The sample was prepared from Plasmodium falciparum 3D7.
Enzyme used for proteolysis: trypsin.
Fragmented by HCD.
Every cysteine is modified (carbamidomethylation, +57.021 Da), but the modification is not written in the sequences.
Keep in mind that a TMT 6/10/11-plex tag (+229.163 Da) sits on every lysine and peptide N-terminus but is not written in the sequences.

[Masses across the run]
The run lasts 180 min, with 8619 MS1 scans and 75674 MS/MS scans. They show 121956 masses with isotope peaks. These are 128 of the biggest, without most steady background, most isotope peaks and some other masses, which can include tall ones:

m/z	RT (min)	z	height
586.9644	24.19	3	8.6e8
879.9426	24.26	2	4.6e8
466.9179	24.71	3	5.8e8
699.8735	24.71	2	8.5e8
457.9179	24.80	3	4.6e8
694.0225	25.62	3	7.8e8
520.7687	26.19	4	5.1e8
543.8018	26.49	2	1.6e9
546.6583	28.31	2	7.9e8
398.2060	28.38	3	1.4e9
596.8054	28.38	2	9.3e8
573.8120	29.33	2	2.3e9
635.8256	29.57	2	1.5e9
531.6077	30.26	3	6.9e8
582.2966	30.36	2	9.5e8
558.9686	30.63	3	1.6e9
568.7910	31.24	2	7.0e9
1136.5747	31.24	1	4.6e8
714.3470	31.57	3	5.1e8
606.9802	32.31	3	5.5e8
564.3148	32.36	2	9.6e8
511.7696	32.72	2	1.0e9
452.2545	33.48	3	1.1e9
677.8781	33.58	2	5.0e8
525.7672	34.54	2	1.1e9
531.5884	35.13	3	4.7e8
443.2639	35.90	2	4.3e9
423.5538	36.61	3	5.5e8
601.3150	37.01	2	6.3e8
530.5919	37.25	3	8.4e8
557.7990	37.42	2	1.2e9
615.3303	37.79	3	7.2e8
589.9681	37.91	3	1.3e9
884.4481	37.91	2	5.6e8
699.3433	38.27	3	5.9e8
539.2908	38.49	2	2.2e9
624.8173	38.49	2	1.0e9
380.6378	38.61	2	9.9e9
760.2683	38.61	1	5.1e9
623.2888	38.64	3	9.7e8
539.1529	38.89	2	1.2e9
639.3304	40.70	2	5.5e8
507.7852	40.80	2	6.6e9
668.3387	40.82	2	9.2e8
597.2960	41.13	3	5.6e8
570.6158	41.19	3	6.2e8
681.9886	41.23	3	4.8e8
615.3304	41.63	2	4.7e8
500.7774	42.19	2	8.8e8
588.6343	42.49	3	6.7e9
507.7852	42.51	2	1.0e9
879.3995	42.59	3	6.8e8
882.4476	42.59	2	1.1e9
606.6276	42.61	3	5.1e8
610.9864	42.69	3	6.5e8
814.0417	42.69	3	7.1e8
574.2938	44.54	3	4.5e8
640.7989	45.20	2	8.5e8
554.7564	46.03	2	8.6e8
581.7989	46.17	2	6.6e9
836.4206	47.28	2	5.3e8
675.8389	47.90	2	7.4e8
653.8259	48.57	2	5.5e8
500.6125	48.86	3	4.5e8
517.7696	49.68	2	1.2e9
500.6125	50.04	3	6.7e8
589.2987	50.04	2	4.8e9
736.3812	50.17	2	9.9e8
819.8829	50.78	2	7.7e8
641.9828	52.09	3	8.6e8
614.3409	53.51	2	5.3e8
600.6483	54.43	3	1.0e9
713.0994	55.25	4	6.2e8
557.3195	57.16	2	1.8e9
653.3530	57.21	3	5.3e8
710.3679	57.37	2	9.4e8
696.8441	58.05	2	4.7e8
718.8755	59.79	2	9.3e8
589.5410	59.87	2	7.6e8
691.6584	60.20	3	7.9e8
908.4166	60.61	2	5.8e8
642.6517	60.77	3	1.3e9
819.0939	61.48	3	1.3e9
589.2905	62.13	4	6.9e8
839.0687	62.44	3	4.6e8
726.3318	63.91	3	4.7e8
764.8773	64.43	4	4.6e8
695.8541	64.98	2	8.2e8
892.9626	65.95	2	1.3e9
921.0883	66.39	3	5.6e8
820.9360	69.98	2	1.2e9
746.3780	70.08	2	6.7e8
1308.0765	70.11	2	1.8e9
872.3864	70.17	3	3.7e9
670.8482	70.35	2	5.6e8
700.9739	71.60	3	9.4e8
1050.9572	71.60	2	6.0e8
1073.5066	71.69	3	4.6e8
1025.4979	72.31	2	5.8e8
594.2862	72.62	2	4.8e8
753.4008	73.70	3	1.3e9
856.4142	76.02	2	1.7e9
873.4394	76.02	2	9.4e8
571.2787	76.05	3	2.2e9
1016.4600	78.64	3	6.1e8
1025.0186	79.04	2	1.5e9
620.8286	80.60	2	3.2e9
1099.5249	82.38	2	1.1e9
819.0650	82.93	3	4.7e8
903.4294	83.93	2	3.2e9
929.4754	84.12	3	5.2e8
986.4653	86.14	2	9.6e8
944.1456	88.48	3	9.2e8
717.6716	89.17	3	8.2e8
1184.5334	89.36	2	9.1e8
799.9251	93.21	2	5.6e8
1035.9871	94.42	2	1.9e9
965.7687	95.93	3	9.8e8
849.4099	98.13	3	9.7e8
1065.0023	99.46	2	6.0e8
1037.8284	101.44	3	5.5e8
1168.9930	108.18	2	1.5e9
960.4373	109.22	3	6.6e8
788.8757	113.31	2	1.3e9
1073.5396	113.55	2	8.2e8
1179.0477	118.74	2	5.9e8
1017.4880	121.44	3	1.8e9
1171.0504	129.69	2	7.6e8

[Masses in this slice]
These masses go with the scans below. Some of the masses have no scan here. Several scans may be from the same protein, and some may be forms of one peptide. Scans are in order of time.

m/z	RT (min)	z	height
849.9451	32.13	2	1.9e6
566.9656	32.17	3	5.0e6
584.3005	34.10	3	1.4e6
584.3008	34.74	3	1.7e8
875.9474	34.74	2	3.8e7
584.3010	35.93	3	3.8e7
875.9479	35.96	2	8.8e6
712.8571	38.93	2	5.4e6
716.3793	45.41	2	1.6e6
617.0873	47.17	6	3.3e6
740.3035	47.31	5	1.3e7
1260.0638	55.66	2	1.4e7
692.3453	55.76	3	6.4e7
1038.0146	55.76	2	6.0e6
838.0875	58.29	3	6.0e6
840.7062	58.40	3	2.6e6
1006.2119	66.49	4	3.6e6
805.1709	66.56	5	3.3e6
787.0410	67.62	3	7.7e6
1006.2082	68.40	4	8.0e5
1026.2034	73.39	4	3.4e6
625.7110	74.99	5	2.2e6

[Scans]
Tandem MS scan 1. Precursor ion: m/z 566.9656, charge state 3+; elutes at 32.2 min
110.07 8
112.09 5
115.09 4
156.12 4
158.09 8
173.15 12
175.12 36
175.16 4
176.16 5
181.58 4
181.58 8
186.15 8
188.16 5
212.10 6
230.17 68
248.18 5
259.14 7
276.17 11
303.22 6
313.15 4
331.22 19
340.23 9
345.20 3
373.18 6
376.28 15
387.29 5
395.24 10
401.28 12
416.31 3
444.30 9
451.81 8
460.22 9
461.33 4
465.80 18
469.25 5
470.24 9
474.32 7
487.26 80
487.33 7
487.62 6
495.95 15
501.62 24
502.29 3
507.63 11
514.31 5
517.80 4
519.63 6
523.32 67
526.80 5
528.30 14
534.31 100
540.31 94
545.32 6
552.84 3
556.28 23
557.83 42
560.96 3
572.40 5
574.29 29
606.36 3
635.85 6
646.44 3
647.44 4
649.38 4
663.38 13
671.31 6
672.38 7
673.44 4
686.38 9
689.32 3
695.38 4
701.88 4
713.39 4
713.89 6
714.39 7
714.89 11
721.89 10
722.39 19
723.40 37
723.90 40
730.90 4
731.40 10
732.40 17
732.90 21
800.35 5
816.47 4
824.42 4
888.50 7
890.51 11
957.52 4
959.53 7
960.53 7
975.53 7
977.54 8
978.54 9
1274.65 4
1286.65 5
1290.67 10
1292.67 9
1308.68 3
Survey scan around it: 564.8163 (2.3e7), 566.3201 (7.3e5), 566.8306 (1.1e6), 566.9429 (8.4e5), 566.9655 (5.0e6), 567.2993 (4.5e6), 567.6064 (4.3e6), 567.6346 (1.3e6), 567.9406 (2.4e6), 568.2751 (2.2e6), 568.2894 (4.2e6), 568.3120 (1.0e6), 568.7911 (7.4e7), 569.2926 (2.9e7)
Ions assigned:
  534.31 precursor-H3PO4+++
  487.26 y4
  230.17 whole tag
  523.32 b5++
  557.83 b6-H3PO4++
  175.12 y1
  556.28 y5-H3PO4
  331.22 b1
  465.80 b4++
  663.38 b8-H3PO4++
  401.28 b3++
  276.17 y2
  444.30 b2
  470.24 y4-NH3
  1292.67 b7-NH3
  158.09 y1-NH3
  259.14 y2-NH3
  303.22 a1
  671.31 y6-H3PO4
  635.85 y9-H3PO4++
  212.10 PN internal
  373.18 y3-NH3
  469.25 y4-H2O
  800.35 y7-H3PO4
  514.31 b5-H2O++
  112.09 imm(R-NH3)
  313.15 PNT internal
  606.36 b7-H3PO4++
  560.96 precursor-H2O+++
  416.31 a2
Proposed sequence: TIKEDS[Phospho]PNTR
ID confidence: 0.99
From: FHA domain-containing protein (PF3D7_1419000, Q8ILR0)

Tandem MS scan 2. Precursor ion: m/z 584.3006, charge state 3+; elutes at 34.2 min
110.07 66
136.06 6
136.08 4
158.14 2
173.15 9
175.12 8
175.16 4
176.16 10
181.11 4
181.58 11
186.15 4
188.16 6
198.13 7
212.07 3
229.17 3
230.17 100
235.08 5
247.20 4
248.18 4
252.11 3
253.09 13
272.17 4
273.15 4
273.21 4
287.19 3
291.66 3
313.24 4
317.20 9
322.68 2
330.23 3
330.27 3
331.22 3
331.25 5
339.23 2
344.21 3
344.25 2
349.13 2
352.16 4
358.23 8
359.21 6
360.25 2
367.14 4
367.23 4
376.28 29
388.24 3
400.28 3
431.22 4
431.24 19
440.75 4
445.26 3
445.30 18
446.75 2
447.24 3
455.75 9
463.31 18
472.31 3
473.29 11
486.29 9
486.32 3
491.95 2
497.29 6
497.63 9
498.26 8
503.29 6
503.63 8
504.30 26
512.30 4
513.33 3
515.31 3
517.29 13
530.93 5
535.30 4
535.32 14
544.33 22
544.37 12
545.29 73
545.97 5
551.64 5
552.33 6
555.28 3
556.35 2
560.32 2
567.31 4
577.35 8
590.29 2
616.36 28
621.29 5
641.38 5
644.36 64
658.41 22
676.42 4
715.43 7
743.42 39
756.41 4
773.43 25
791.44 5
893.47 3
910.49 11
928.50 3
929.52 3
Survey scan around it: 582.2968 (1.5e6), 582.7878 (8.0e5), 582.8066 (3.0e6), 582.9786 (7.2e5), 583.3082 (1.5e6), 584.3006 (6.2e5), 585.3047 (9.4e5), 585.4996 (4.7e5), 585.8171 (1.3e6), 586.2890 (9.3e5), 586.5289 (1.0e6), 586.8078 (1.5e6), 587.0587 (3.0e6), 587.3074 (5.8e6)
Ions assigned:
  230.17 whole tag
  545.29 b3
  110.07 imm(H)
  644.36 b4
  743.42 b5
  376.28 y1
  616.36 a4
  773.43 y5-H3PO4
  658.41 y4-H3PO4
  431.24 b2
  445.30 y2-H3PO4
  253.09 HD internal
  517.29 a3
  544.37 y3-H3PO4
  910.49 y6-H3PO4
  317.20 b1
  455.75 y6-H3PO4++
  498.26 b7++
  715.43 a5
  551.64 precursor-H3PO4+++
  367.14 HDN internal
  352.16 VHD internal
  440.75 b6++
  555.28 b8++
Proposed sequence: SNNVVHDNVS[Phospho]K
ID confidence: 0.99
From: Histone deacetylase complex subunit SAP18, putative (PF3D7_0711400, Q8IBX6)

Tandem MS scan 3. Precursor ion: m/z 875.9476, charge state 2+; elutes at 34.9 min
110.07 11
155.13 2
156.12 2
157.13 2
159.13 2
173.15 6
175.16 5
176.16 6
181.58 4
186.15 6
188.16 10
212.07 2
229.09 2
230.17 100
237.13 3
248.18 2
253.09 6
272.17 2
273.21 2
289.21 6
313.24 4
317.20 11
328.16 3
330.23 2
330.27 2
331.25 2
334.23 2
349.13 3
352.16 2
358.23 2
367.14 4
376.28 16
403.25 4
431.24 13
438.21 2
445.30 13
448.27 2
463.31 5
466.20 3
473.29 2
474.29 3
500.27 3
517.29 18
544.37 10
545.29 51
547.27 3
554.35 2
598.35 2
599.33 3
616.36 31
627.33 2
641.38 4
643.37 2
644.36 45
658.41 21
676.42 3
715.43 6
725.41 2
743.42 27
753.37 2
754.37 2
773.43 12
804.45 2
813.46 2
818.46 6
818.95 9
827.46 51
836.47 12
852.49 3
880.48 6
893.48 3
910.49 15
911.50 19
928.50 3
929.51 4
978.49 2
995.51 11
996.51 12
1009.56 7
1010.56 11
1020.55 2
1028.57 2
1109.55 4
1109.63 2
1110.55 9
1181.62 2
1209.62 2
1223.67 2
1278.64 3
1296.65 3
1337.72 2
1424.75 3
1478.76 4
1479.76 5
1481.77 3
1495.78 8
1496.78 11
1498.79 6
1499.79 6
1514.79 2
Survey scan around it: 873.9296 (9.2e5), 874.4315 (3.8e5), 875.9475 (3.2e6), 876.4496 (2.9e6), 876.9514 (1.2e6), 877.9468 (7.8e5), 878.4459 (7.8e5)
The same neutral mass as scan 2, at another charge. Shared peaks include scan 2's b1, b2, b3, b4, b5 and y1.
Ions assigned:
  230.17 whole tag
  545.29 b3
  644.36 b4
  616.36 a4
  743.42 b5
  658.41 y4-H3PO4
  517.29 a3
  376.28 y1
  910.49 y6-H3PO4
  445.30 y2-H3PO4
  431.24 b2
  996.51 b7 isotope
  773.43 y5-H3PO4
  995.51 b7
  317.20 b1
  110.07 imm(H)
  544.37 y3-H3PO4
  1009.56 y7-H3PO4
  880.48 b6
  715.43 a5
  289.21 a1
  367.14 HDN internal
  403.25 a2
  1109.55 b8
  466.20 VHDN internal
  852.49 a6
  328.16 NNV internal
  352.16 VHD internal
  978.49 b7-NH3
  725.41 b5-H2O
  627.33 b4-NH3
Proposed sequence: SNNVVHDNVS[Phospho]K
ID confidence: 0.99
From: Histone deacetylase complex subunit SAP18, putative (PF3D7_0711400, Q8IBX6)

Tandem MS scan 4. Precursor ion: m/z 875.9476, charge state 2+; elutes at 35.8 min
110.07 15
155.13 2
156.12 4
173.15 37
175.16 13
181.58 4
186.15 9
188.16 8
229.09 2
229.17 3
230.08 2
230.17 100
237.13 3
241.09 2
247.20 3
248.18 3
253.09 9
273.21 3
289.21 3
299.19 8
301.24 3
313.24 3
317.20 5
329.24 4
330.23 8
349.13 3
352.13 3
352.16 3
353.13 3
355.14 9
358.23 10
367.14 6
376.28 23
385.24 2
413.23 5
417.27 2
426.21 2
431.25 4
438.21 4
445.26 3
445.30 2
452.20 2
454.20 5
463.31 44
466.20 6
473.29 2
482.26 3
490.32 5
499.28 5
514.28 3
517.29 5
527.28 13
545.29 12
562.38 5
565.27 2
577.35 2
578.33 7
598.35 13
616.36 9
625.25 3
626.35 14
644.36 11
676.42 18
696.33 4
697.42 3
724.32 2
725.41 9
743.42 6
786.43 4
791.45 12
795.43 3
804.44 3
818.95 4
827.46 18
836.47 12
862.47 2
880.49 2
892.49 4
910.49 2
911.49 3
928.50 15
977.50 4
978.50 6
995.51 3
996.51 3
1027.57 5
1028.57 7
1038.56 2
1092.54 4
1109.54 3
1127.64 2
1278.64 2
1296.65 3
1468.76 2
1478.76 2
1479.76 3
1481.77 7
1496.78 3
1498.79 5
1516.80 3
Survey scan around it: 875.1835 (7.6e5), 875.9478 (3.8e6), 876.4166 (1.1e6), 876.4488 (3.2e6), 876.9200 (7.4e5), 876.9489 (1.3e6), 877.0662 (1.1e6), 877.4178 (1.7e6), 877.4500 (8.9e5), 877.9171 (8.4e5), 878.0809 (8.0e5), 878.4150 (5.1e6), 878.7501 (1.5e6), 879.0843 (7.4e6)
Ions assigned:
  230.17 whole tag
  463.31 y2
  376.28 y1
  676.42 y4
  928.50 y6
  110.07 imm(H)
  626.35 b4-H3PO4
  527.28 b3-H3PO4
  791.45 y5
  725.41 b5-H3PO4
  367.14 HDN internal
  466.20 VHDN internal
  562.38 y3
  1027.57 y7
  413.23 b2-H3PO4
  696.33 a4
  977.50 b7-H3PO4
  352.16 VHD internal
  625.25 b3
  911.49 y6-H2O isotope
  910.49 y6-H2O
  724.32 b4
  445.30 y2-H2O
  862.47 b6-H3PO4
Proposed sequence: S[Phospho]NNVVHDNVSK
ID confidence: 0.99
From: Histone deacetylase complex subunit SAP18, putative (PF3D7_0711400, Q8IBX6)

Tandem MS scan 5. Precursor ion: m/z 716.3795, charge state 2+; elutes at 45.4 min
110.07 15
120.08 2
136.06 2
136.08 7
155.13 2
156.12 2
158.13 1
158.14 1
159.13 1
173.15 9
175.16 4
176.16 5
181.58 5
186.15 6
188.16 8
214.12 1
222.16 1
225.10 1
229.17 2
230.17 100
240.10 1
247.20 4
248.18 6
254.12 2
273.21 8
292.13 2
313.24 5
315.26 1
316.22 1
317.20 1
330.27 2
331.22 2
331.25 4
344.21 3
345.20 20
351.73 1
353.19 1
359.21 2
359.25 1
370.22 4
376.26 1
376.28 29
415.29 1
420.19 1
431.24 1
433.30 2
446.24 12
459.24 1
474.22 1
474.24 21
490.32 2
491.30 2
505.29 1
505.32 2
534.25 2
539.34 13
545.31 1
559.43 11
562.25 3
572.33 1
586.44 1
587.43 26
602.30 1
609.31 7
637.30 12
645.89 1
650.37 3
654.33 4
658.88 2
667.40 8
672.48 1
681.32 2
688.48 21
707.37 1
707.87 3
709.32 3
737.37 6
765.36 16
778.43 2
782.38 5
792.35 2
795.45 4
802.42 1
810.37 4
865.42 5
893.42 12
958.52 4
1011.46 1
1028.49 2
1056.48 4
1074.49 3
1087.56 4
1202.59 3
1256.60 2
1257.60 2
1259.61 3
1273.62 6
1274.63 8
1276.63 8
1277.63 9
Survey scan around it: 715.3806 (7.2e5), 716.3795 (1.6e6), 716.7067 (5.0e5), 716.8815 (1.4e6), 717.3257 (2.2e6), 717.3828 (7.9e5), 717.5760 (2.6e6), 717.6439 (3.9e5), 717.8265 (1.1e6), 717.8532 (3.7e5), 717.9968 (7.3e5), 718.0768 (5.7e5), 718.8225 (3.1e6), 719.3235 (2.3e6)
Ions assigned:
  230.17 whole tag
  376.28 y1
  474.24 b2
  345.20 b1
  765.36 b4
  539.34 y2
  893.42 b5
  637.30 b3
  446.24 a2
  667.40 y3
  136.08 imm(Y)
  609.31 a3
  737.37 a4
  865.42 a5
  795.45 y4
  958.52 y5
  1056.48 b6
  1087.56 y6
  707.87 precursor-NH3++
  650.37 y3-NH3
  1028.49 a6
  778.43 y4-NH3
  707.37 precursor-H2O++
  359.25 y1-NH3
  420.19 YQQ internal
  317.20 a1
Proposed sequence: DEYQQYK
ID confidence: 0.99
From: 60S ribosomal protein L10, putative (PF3D7_1414300, Q8ILV2)

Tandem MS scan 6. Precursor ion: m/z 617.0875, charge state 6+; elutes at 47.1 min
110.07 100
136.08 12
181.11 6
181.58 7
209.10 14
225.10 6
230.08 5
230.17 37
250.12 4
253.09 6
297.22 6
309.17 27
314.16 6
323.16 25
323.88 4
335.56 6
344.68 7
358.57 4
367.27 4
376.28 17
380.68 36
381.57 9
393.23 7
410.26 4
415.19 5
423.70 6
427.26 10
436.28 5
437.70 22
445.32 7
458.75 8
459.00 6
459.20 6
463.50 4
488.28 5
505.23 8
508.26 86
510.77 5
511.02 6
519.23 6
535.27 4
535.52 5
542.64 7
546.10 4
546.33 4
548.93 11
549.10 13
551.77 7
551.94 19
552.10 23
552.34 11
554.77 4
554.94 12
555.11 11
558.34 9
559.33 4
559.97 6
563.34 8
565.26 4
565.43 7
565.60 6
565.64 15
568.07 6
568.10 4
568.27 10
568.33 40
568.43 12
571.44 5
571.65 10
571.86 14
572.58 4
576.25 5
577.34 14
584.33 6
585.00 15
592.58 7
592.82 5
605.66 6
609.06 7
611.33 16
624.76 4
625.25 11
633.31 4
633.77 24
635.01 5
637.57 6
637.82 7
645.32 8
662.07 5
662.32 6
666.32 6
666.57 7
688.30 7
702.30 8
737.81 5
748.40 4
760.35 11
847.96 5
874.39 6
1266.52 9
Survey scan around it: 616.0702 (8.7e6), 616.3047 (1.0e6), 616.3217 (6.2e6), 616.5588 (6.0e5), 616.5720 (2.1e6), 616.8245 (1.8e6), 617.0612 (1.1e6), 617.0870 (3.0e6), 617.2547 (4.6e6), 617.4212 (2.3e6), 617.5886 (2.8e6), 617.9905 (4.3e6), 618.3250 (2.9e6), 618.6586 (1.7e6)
Ions assigned:
  110.07 imm(H)
  508.26 b2
  230.17 whole tag
  380.68 b4++
  323.16 b3++
  633.77 b8++
  437.70 b5++
  376.28 y1
  136.08 imm(Y)
  760.35 b4
  625.25 b8-NH3++
  1266.52 b8
  645.32 b3
  702.30 b9++
  445.32 y3++
  393.23 b1
  519.23 b6++
  297.22 y3+++
  874.39 b5
  335.56 y4+++
  314.16 b3-H2O++
  737.81 b10++
  576.25 b7++
  624.76 b8-H2O++
  367.27 y2++
Proposed sequence: YDHDNYNDHAHS[Phospho]Y[Phospho]S[Phospho]NHS[Phospho]SDRKK
ID confidence: 0.25
Could also be: YDHDNYNDHAHS[Phospho]Y[Phospho]S[Phospho]NHSS[Phospho]DRKK, probability 0.25; YDHDNYNDHAHS[Phospho]YS[Phospho]NHS[Phospho]S[Phospho]DRKK, probability 0.15; YDHDNYNDHAHSY[Phospho]S[Phospho]NHS[Phospho]S[Phospho]DRKK, probability 0.15
From: Histone deacetylase complex subunit SAP18, putative (PF3D7_0711400, Q8IBX6)

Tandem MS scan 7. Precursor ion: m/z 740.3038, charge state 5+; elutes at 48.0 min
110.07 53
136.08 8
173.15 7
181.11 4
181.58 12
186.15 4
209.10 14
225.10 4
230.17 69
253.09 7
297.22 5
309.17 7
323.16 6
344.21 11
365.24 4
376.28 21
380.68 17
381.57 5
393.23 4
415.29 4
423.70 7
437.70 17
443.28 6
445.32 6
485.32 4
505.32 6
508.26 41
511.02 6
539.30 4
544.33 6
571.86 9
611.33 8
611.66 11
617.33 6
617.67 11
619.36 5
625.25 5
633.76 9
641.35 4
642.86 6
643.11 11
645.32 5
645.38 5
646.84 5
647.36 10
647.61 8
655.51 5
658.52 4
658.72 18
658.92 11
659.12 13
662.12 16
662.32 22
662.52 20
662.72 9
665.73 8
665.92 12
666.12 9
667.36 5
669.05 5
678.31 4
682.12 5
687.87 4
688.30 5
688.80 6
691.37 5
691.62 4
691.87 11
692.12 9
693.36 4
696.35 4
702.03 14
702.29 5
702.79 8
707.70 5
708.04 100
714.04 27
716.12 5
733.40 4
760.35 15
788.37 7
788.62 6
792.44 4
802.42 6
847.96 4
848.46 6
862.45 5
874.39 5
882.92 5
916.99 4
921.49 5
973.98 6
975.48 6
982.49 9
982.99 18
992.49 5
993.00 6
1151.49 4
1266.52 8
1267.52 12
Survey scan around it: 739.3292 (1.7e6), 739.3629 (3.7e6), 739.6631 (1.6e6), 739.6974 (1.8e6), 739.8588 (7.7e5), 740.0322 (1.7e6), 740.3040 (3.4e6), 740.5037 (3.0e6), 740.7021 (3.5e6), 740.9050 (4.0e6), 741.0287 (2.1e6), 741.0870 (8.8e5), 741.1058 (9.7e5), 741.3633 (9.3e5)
Ions assigned:
  230.17 whole tag
  110.07 imm(H)
  508.26 b2
  376.28 y1
  437.70 b5++
  380.68 b4++
  760.35 b4
  1267.52 b8 isotope
  633.76 b8++
  1266.52 b8
  702.79 b9++ isotope
  136.08 imm(Y)
  617.33 a3
  323.16 b3++
  445.32 y3++
  702.29 b9++
  874.39 b5
  625.25 b8-NH3++
  645.32 b3
  297.22 y3+++
  393.23 b1
  1151.49 b7
  365.24 a1
Proposed sequence: YDHDNYNDHAHS[Phospho]Y[Phospho]S[Phospho]NHS[Phospho]SDRKK
ID confidence: 0.25
Could also be: YDHDNYNDHAHS[Phospho]Y[Phospho]S[Phospho]NHSS[Phospho]DRKK, probability 0.20; YDHDNYNDHAHS[Phospho]YS[Phospho]NHS[Phospho]S[Phospho]DRKK, probability 0.15; YDHDNYNDHAHSY[Phospho]S[Phospho]NHS[Phospho]S[Phospho]DRKK, probability 0.15
From: Histone deacetylase complex subunit SAP18, putative (PF3D7_0711400, Q8IBX6), if the peptide is right

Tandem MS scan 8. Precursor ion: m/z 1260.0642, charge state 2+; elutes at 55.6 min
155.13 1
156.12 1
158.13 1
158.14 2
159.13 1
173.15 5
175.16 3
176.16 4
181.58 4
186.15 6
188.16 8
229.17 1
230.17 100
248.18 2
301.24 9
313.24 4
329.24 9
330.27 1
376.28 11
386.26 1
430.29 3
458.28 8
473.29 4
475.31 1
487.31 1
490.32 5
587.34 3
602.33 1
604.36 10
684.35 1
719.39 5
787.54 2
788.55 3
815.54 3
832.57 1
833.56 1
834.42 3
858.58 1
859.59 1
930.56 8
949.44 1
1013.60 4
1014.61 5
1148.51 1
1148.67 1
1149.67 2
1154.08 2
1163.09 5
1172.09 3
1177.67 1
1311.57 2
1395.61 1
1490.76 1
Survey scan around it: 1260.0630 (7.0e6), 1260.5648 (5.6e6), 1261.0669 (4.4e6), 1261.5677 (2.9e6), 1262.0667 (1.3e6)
Ions assigned:
  230.17 whole tag
  376.28 y1
  604.36 y3
  301.24 a1
  329.24 b1
  930.56 b4
  458.28 b2
  719.39 y4
  490.32 y2
  1013.60 b5-H3PO4
  473.29 y2-NH3
  430.29 a2
  834.42 y5
  815.54 b3
  587.34 y3-NH3
  787.54 a3
  602.33 EKD internal
  949.44 y6
Proposed sequence: VEKDT[Phospho]YS[Phospho]EDDDNNK
ID confidence: 0.40
Could also be: VEKDT[Phospho]Y[Phospho]SEDDDNNK, probability 0.35; VEKDTY[Phospho]S[Phospho]EDDDNNK, probability 0.25
From: Histone deacetylase complex subunit SAP18, putative (PF3D7_0711400, Q8IBX6)

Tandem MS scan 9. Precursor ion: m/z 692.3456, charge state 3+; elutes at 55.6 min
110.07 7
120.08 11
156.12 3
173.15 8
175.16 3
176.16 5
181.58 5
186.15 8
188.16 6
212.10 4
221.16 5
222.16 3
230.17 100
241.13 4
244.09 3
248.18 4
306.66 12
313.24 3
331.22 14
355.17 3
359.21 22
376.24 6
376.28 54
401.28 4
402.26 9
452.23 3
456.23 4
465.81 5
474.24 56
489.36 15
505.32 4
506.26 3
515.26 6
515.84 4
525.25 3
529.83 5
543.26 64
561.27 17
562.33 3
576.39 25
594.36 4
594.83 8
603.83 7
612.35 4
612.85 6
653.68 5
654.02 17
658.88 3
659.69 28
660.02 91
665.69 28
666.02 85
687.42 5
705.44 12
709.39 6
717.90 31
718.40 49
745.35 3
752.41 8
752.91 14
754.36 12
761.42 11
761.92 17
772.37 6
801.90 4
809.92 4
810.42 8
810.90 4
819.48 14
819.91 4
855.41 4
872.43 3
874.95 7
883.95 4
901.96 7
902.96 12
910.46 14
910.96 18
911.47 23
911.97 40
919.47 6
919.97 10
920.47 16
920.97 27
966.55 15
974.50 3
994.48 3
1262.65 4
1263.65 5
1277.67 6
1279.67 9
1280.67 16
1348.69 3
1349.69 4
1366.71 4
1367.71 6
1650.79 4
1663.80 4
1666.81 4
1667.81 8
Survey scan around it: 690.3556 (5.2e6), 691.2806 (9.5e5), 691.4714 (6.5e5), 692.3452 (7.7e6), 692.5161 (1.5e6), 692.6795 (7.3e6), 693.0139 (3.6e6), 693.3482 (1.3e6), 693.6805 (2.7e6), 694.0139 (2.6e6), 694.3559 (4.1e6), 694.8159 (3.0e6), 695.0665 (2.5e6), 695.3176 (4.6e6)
Ions assigned:
  230.17 whole tag
  543.26 b3-H3PO4
  474.24 b2
  376.28 y1
  718.40 y10++ isotope
  717.90 y10++
  659.69 precursor-H3PO4+++
  576.39 y3
  359.21 b1
  489.36 y2
  966.55 y6
  819.48 y5
  752.91 y11-H3PO4++ isotope
  331.22 a1
  705.44 y4
  754.36 b5-H3PO4
  120.08 imm(F)
  752.41 y11-H3PO4++
  810.42 y12-H3PO4++ isotope
  603.83 y8-NH3++
  709.39 y10-NH3++
  687.42 y4-H2O
  809.92 y12-H3PO4++
  612.35 y8++
  456.23 b2-H2O
  855.41 b6-H3PO4
  506.26 b7-H3PO4++
Proposed sequence: EDS[Phospho]PNTRFNESIK
ID confidence: 0.95
Could also be: EDSPNT[Phospho]RFNESIK, probability 0.05
From: FHA domain-containing protein (PF3D7_1419000, Q8ILR0)

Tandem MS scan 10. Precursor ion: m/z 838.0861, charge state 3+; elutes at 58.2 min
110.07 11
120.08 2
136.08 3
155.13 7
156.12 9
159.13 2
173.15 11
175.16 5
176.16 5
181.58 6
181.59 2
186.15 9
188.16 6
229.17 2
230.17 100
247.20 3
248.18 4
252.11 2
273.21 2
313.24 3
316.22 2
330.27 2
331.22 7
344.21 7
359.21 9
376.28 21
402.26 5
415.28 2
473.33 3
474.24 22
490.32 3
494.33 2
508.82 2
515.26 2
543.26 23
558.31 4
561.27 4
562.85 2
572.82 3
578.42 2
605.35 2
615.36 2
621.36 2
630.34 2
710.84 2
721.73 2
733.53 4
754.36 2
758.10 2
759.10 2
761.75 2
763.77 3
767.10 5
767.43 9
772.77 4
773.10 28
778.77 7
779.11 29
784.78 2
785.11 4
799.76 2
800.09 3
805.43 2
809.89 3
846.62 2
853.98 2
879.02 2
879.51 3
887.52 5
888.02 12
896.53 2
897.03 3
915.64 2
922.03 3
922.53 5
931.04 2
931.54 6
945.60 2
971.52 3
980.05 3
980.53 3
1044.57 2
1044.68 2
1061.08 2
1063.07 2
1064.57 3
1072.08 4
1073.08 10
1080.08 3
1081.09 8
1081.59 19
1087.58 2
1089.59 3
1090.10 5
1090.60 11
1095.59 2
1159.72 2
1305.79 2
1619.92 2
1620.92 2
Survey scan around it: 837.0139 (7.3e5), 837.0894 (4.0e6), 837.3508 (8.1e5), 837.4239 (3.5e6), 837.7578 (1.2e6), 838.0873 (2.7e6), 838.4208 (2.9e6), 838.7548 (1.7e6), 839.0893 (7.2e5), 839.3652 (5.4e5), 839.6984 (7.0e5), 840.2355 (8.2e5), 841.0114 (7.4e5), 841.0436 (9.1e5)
Against scan 9, this peptide measures about 437.22 Da heavier. Shared peaks include that scan's b1, b2 and y1.
Ions assigned:
  230.17 whole tag
  543.26 b3-H3PO4
  474.24 b2
  376.28 y1
  359.21 b1
  331.22 a1
  887.52 y11-H3PO4++
  733.53 y2
  915.64 y4-H3PO4
  846.62 y3
  1305.79 y7-H3PO4
  120.08 imm(F)
  805.43 precursor-H3PO4+++
  754.36 b5-H3PO4
  1044.68 y5-H3PO4
Proposed sequence: EDS[Phospho]PNTRFNES[Phospho]IKK
ID confidence: 0.90
Could also be: EDSPNT[Phospho]RFNES[Phospho]IKK, probability 0.05
From: FHA domain-containing protein (PF3D7_1419000, Q8ILR0)

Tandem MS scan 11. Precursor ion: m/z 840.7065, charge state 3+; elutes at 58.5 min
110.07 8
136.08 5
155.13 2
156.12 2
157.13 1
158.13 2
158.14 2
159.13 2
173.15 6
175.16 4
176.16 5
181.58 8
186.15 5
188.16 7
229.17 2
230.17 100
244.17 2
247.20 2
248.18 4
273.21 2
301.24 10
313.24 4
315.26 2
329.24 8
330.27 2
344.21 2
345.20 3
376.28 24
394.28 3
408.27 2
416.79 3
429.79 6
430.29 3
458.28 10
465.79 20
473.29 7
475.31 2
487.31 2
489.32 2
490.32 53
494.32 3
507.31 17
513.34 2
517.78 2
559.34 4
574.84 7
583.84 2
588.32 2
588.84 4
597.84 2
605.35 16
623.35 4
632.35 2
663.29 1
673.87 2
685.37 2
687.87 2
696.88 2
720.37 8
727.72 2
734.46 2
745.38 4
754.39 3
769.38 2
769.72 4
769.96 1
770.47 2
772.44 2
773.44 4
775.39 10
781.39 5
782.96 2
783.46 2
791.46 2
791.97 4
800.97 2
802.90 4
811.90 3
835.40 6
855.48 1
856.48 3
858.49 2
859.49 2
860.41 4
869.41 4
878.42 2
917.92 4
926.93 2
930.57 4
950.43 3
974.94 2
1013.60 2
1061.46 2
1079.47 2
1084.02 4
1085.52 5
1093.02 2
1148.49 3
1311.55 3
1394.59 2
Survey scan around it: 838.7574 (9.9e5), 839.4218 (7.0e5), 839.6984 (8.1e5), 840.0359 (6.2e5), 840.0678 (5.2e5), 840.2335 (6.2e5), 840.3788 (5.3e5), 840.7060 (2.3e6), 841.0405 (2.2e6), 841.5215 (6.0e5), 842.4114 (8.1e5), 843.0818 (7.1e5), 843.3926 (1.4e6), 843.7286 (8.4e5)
Ions assigned: nothing assigned
Proposed sequence: none found

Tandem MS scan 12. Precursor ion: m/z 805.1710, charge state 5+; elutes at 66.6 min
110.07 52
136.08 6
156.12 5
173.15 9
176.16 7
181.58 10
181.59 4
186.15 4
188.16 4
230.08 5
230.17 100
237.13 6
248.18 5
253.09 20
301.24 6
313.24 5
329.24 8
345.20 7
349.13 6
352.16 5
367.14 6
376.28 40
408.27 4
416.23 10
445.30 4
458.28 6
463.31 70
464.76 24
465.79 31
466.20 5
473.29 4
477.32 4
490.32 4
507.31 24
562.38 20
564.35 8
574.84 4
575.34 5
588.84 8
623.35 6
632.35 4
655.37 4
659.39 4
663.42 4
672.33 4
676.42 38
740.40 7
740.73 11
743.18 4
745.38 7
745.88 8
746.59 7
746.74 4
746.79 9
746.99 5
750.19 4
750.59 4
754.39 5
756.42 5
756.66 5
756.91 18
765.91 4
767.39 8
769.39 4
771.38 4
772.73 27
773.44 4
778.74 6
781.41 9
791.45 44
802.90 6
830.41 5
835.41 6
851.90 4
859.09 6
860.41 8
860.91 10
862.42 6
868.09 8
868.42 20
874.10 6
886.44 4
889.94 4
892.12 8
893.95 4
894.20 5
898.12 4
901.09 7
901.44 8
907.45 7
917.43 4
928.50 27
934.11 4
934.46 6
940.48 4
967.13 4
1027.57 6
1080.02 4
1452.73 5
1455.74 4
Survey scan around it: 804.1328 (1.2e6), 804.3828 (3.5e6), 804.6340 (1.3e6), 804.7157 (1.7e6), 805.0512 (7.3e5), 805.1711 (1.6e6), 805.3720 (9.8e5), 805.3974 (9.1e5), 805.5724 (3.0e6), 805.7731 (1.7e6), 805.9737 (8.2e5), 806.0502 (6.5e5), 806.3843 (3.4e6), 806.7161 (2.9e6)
Relative to scan 4, the neutral mass is about 2270.94 Da heavier. Recurring here: scan 4's y1, y2, y3, y4, y5, y6 and y7.
Ions assigned:
  230.17 whole tag
  463.31 y2
  110.07 imm(H)
  791.45 y5
  376.28 y1
  676.42 y4
  465.79 b4++
  928.50 y6
  464.76 y6++
  507.31 b5-H3PO4++
  562.38 y3
  253.09 HD internal
  588.84 b6-H3PO4++
  329.24 b1
  301.24 a1
  237.13 VH internal
  367.14 HDN internal
  458.28 b2
  136.08 imm(Y)
  1027.57 y7
  230.08 DN internal
  352.16 VHD internal
  466.20 VHDN internal
  408.27 b3++
  773.44 y5-H2O
  473.29 KD internal
  672.33 b7-H3PO4++
  659.39 y4-NH3
  445.30 y2-H2O
Proposed sequence: VEKDT[Phospho]YS[Phospho]EDDDNNKS[Phospho]NNVVHDNVSK
ID confidence: 0.90
Could also be: VEKDT[Phospho]Y[Phospho]SEDDDNNKS[Phospho]NNVVHDNVSK, probability 0.05
From: Histone deacetylase complex subunit SAP18, putative (PF3D7_0711400, Q8IBX6)

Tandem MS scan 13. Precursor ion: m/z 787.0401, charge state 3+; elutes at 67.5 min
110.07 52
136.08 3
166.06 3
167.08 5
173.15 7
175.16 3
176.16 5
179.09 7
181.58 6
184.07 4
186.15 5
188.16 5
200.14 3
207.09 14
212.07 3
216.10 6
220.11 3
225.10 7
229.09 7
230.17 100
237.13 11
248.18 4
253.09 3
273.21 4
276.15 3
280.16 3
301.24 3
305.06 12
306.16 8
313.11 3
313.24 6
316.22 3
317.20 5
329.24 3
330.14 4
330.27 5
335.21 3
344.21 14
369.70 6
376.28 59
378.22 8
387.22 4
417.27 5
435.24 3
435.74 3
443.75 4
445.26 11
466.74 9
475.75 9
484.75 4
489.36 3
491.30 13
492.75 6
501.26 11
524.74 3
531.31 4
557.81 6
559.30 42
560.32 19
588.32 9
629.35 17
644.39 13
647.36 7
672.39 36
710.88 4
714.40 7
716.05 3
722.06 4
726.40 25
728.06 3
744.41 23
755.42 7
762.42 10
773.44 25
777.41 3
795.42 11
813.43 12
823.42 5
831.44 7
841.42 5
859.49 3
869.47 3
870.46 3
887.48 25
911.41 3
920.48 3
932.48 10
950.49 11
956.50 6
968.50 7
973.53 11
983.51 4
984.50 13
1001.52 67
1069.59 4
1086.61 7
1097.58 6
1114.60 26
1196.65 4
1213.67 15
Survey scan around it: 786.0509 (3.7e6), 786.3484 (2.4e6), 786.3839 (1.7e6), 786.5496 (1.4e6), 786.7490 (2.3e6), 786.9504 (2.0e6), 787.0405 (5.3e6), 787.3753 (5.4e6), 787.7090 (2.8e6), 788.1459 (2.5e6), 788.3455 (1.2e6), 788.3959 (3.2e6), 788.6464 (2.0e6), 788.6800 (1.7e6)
Ions assigned:
  230.17 whole tag
  1001.52 b7
  376.28 y1
  110.07 imm(H)
  559.30 b3
  672.39 b4
  1114.60 b8
  887.48 b6
  773.44 b5
  744.41 y5-H3PO4
  560.32 y3-H3PO4
  1213.67 b9
  344.21 b1
  491.30 y2
  984.50 b7-NH3
  644.39 a4
  305.06 HS[Phospho] internal
  445.26 b2
  237.13 VH internal
  973.53 a7
  647.36 y4-H3PO4
  229.09 NN internal
  1086.61 a8
  755.42 b5-H2O
  1097.58 b8-NH3
  216.10 TN internal
  417.27 a2
  330.14 TNN internal
  1196.65 b9-NH3
  531.31 a3
  983.51 b7-H2O
  524.74 y7-H3PO4++
  316.22 a1
  911.41 y6-H3PO4
  859.49 a6
  869.47 b6-H2O
Proposed sequence: NTNLTNNIVHS[Phospho]PSS[Phospho]DK
ID confidence: 0.85
Could also be: NTNLTNNIVHS[Phospho]PS[Phospho]SDK, probability 0.15
From: FHA domain-containing protein (PF3D7_1419000, Q8ILR0)

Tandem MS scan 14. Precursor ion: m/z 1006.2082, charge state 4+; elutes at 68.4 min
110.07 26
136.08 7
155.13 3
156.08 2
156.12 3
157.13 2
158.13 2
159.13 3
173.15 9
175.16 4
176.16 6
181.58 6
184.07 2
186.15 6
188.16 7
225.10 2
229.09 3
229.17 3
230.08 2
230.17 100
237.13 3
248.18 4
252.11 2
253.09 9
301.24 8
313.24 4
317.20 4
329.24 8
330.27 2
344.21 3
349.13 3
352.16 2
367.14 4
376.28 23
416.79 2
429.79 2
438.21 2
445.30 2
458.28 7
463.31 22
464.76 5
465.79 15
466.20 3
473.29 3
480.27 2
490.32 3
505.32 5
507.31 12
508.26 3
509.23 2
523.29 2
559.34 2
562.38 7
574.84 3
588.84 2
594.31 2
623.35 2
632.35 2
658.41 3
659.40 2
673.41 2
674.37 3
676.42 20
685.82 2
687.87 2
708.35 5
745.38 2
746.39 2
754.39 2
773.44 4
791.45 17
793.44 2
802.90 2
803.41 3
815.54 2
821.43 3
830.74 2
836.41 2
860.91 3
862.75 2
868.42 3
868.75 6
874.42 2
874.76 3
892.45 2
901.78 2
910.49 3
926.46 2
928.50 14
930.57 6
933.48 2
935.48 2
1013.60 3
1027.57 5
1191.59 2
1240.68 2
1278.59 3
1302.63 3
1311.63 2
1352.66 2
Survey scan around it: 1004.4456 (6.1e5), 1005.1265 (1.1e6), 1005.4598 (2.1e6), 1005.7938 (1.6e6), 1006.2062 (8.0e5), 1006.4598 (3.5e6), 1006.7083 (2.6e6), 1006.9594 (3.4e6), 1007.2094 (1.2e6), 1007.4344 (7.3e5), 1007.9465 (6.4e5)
The same neutral mass as scan 12, at another charge, but 2 min later. The peaks in common include that scan's y1, y2, y3, y4, y5, y6, y6++ and y7.
Ions assigned:
  230.17 whole tag
  110.07 imm(H)
  376.28 y1
  463.31 y2
  676.42 y4
  791.45 y5
  465.79 b4++
  928.50 y6
  507.31 b5-H3PO4++
  253.09 HD internal
  301.24 a1
  329.24 b1
  458.28 b2
  562.38 y3
  136.08 imm(Y)
  930.57 b4
  464.76 y6++
  1027.57 y7
  367.14 HDN internal
  773.44 y5-H2O
  1013.60 b5-H3PO4
  466.20 VHDN internal
  229.09 NN internal
  658.41 y4-H2O
  910.49 y6-H2O
  473.29 KD internal
  237.13 VH internal
  1240.68 y9
  588.84 b6-H3PO4++
  445.30 y2-H2O
  352.16 VHD internal
  225.10 HD-CO internal
  230.08 DN internal
  815.54 b3
  659.40 y4-NH3
Proposed sequence: VEKDT[Phospho]YS[Phospho]EDDDNNKS[Phospho]NNVVHDNVSK
ID confidence: 0.80
Could also be: VEKDT[Phospho]Y[Phospho]S[Phospho]EDDDNNKSNNVVHDNVSK, probability 0.05; VEKDT[Phospho]Y[Phospho]SEDDDNNKS[Phospho]NNVVHDNVSK, probability 0.05
From: Histone deacetylase complex subunit SAP18, putative (PF3D7_0711400, Q8IBX6)

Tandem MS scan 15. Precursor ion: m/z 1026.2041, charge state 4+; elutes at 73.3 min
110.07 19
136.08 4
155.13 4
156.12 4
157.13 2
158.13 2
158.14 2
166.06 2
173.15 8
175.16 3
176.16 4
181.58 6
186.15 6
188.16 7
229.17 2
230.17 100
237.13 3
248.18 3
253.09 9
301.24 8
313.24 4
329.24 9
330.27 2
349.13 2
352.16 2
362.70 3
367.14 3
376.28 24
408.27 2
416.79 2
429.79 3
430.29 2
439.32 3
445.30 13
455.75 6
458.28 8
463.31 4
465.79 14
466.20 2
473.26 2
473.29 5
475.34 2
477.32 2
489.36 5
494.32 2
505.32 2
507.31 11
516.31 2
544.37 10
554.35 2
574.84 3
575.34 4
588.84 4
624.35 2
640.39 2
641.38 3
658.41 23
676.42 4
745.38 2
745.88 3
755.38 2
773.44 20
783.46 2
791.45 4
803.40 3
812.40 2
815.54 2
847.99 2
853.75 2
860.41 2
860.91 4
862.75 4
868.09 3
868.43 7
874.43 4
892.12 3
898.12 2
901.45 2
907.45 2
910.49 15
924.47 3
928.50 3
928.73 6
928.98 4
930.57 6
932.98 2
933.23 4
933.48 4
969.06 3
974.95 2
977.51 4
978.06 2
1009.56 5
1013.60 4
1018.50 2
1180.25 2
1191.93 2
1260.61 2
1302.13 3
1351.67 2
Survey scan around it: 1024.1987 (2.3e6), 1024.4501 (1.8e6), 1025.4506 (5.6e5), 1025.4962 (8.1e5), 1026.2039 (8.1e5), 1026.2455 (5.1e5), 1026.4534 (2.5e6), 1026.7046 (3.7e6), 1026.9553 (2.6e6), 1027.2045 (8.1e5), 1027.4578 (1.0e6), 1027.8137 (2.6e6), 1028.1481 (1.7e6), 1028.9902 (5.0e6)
Compared with scan 12, this peptide measures about 79.97 Da heavier. The peaks in common include that scan's b1, b2, b3++, b4++ and y1.
Ions assigned:
  230.17 whole tag
  376.28 y1
  658.41 y4-H3PO4
  773.44 y5-H3PO4
  110.07 imm(H)
  910.49 y6-H3PO4
  465.79 b4++
  445.30 y2-H3PO4
  507.31 b5-H3PO4++
  544.37 y3-H3PO4
  329.24 b1
  301.24 a1
  458.28 b2
  455.75 y6-H3PO4++
  930.57 b4
  1009.56 y7-H3PO4
  1013.60 b5-H3PO4
  136.08 imm(Y)
  588.84 b6-H3PO4++
  367.14 HDN internal
  466.20 VHDN internal
  430.29 a2
  352.16 VHD internal
  815.54 b3
  408.27 b3++
Proposed sequence: VEKDT[Phospho]YS[Phospho]EDDDNNKS[Phospho]NNVVHDNVS[Phospho]K
ID confidence: 0.85
Could also be: VEKDT[Phospho]Y[Phospho]S[Phospho]EDDDNNKSNNVVHDNVS[Phospho]K, probability 0.05
From: Histone deacetylase complex subunit SAP18, putative (PF3D7_0711400, Q8IBX6)

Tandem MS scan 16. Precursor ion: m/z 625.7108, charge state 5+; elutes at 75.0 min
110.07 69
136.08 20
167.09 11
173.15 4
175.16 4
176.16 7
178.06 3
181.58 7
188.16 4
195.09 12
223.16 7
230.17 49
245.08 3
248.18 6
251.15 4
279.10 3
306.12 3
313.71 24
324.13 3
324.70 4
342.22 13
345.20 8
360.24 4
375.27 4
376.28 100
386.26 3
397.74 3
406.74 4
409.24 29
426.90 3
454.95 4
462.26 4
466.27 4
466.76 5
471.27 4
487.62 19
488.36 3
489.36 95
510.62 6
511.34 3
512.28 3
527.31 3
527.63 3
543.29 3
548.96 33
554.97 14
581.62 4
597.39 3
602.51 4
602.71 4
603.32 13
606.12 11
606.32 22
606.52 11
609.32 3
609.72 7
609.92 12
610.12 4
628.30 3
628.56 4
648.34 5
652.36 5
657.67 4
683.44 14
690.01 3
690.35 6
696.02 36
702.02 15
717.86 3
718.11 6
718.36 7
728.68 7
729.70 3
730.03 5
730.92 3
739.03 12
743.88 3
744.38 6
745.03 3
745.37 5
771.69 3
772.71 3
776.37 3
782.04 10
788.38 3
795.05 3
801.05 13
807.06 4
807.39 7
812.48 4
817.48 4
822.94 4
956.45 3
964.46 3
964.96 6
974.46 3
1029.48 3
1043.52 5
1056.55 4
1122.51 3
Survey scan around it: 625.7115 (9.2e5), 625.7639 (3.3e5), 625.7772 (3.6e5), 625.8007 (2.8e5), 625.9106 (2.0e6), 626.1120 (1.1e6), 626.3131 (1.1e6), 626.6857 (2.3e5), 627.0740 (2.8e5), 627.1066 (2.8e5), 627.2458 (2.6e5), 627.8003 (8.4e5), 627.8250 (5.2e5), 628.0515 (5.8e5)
Ions assigned:
  376.28 y1
  489.36 y2
  110.07 imm(H)
  230.17 whole tag
  409.24 b3++
  313.71 y3++
  606.32 precursor-H3PO4^5 isotope
  136.08 imm(Y)
  487.62 b7+++
  683.44 y4
  342.22 y4++
  195.09 GH internal
  606.52 precursor-H3PO4^5 2nd isotope
  606.12 precursor-H3PO4^5
  167.09 GH-CO internal
  345.20 b1
  223.16 HI-CO internal
  728.68 b12+++
  1043.52 b12-H3PO4++
  822.94 b9-H3PO4++
  406.74 y5++
  462.26 y6-H2O++
  581.62 b9+++
  251.15 HI internal
  812.48 y5
  1056.55 y7
  471.27 y6++
  466.27 b4++
  817.48 b3
  324.13 EGH internal
  397.74 y5-H2O++
  771.69 b13+++
  245.08 DE internal
  730.92 b7++
  306.12 EGH-H2O internal
  279.10 DY internal
Proposed sequence: DKDNGKDS[Phospho]DYYDEEGHIK
ID confidence: 0.98
From: Histone deacetylase complex subunit SAP18, putative (PF3D7_0711400, Q8IBX6)

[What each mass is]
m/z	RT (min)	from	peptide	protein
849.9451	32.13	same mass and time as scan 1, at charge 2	TIKEDS[Phospho]PNTR	FHA domain-containing protein (Q8ILR0)
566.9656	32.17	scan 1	TIKEDS[Phospho]PNTR	FHA domain-containing protein (Q8ILR0)
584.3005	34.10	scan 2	SNNVVHDNVS[Phospho]K	Histone deacetylase complex subunit SAP18, putative (Q8IBX6)
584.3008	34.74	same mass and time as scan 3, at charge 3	SNNVVHDNVS[Phospho]K	Histone deacetylase complex subunit SAP18, putative (Q8IBX6)
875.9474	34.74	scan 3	SNNVVHDNVS[Phospho]K	Histone deacetylase complex subunit SAP18, putative (Q8IBX6)
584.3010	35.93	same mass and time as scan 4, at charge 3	S[Phospho]NNVVHDNVSK	Histone deacetylase complex subunit SAP18, putative (Q8IBX6)
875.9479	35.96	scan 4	S[Phospho]NNVVHDNVSK	Histone deacetylase complex subunit SAP18, putative (Q8IBX6)
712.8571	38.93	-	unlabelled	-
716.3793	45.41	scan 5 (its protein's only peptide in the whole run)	DEYQQYK	60S ribosomal protein L10, putative (Q8ILV2) (rests on one peptide)
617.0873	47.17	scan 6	YDHDNYNDHAHS[Phospho]Y[Phospho]S[Phospho]NHS[Phospho]SDRKK (site uncertain)	Histone deacetylase complex subunit SAP18, putative (Q8IBX6)
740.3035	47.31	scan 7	YDHDNYNDHAHS[Phospho]Y[Phospho]S[Phospho]NHS[Phospho]SDRKK (only a guess)	Histone deacetylase complex subunit SAP18, putative (Q8IBX6), if the peptide is right
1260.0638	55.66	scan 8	VEKDT[Phospho]YS[Phospho]EDDDNNK (site uncertain)	Histone deacetylase complex subunit SAP18, putative (Q8IBX6)
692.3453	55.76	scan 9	EDS[Phospho]PNTRFNESIK (site uncertain)	FHA domain-containing protein (Q8ILR0)
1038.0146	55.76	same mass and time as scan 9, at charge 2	EDS[Phospho]PNTRFNESIK (site uncertain)	FHA domain-containing protein (Q8ILR0)
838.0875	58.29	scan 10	EDS[Phospho]PNTRFNES[Phospho]IKK (site uncertain)	FHA domain-containing protein (Q8ILR0)
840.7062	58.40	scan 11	unlabelled	-
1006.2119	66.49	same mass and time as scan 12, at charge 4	VEKDT[Phospho]YS[Phospho]EDDDNNKS[Phospho]NNVVHDNVSK (site uncertain)	Histone deacetylase complex subunit SAP18, putative (Q8IBX6)
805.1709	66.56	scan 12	VEKDT[Phospho]YS[Phospho]EDDDNNKS[Phospho]NNVVHDNVSK (site uncertain)	Histone deacetylase complex subunit SAP18, putative (Q8IBX6)
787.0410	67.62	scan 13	NTNLTNNIVHS[Phospho]PSS[Phospho]DK (site uncertain)	FHA domain-containing protein (Q8ILR0)
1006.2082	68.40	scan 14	VEKDT[Phospho]YS[Phospho]EDDDNNKS[Phospho]NNVVHDNVSK (site uncertain)	Histone deacetylase complex subunit SAP18, putative (Q8IBX6)
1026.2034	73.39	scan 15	VEKDT[Phospho]YS[Phospho]EDDDNNKS[Phospho]NNVVHDNVS[Phospho]K (site uncertain)	Histone deacetylase complex subunit SAP18, putative (Q8IBX6)
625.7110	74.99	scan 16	DKDNGKDS[Phospho]DYYDEEGHIK	Histone deacetylase complex subunit SAP18, putative (Q8IBX6)

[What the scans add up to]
- Scans 1, 9, 10 and 13: 4 peptides of FHA domain-containing protein (PF3D7_1419000, Q8ILR0). These scans cover residues 70-85 and 653-669 of its 1166 residues.
- Scans 2, 3, 4, 6, 8, 12, 14, 15 and 16: 5 peptides of Histone deacetylase complex subunit SAP18, putative (PF3D7_0711400, Q8IBX6). These scans cover residues 56-80, 164-185 and 333-350 of its 728 residues. Scan 7 may belong here too.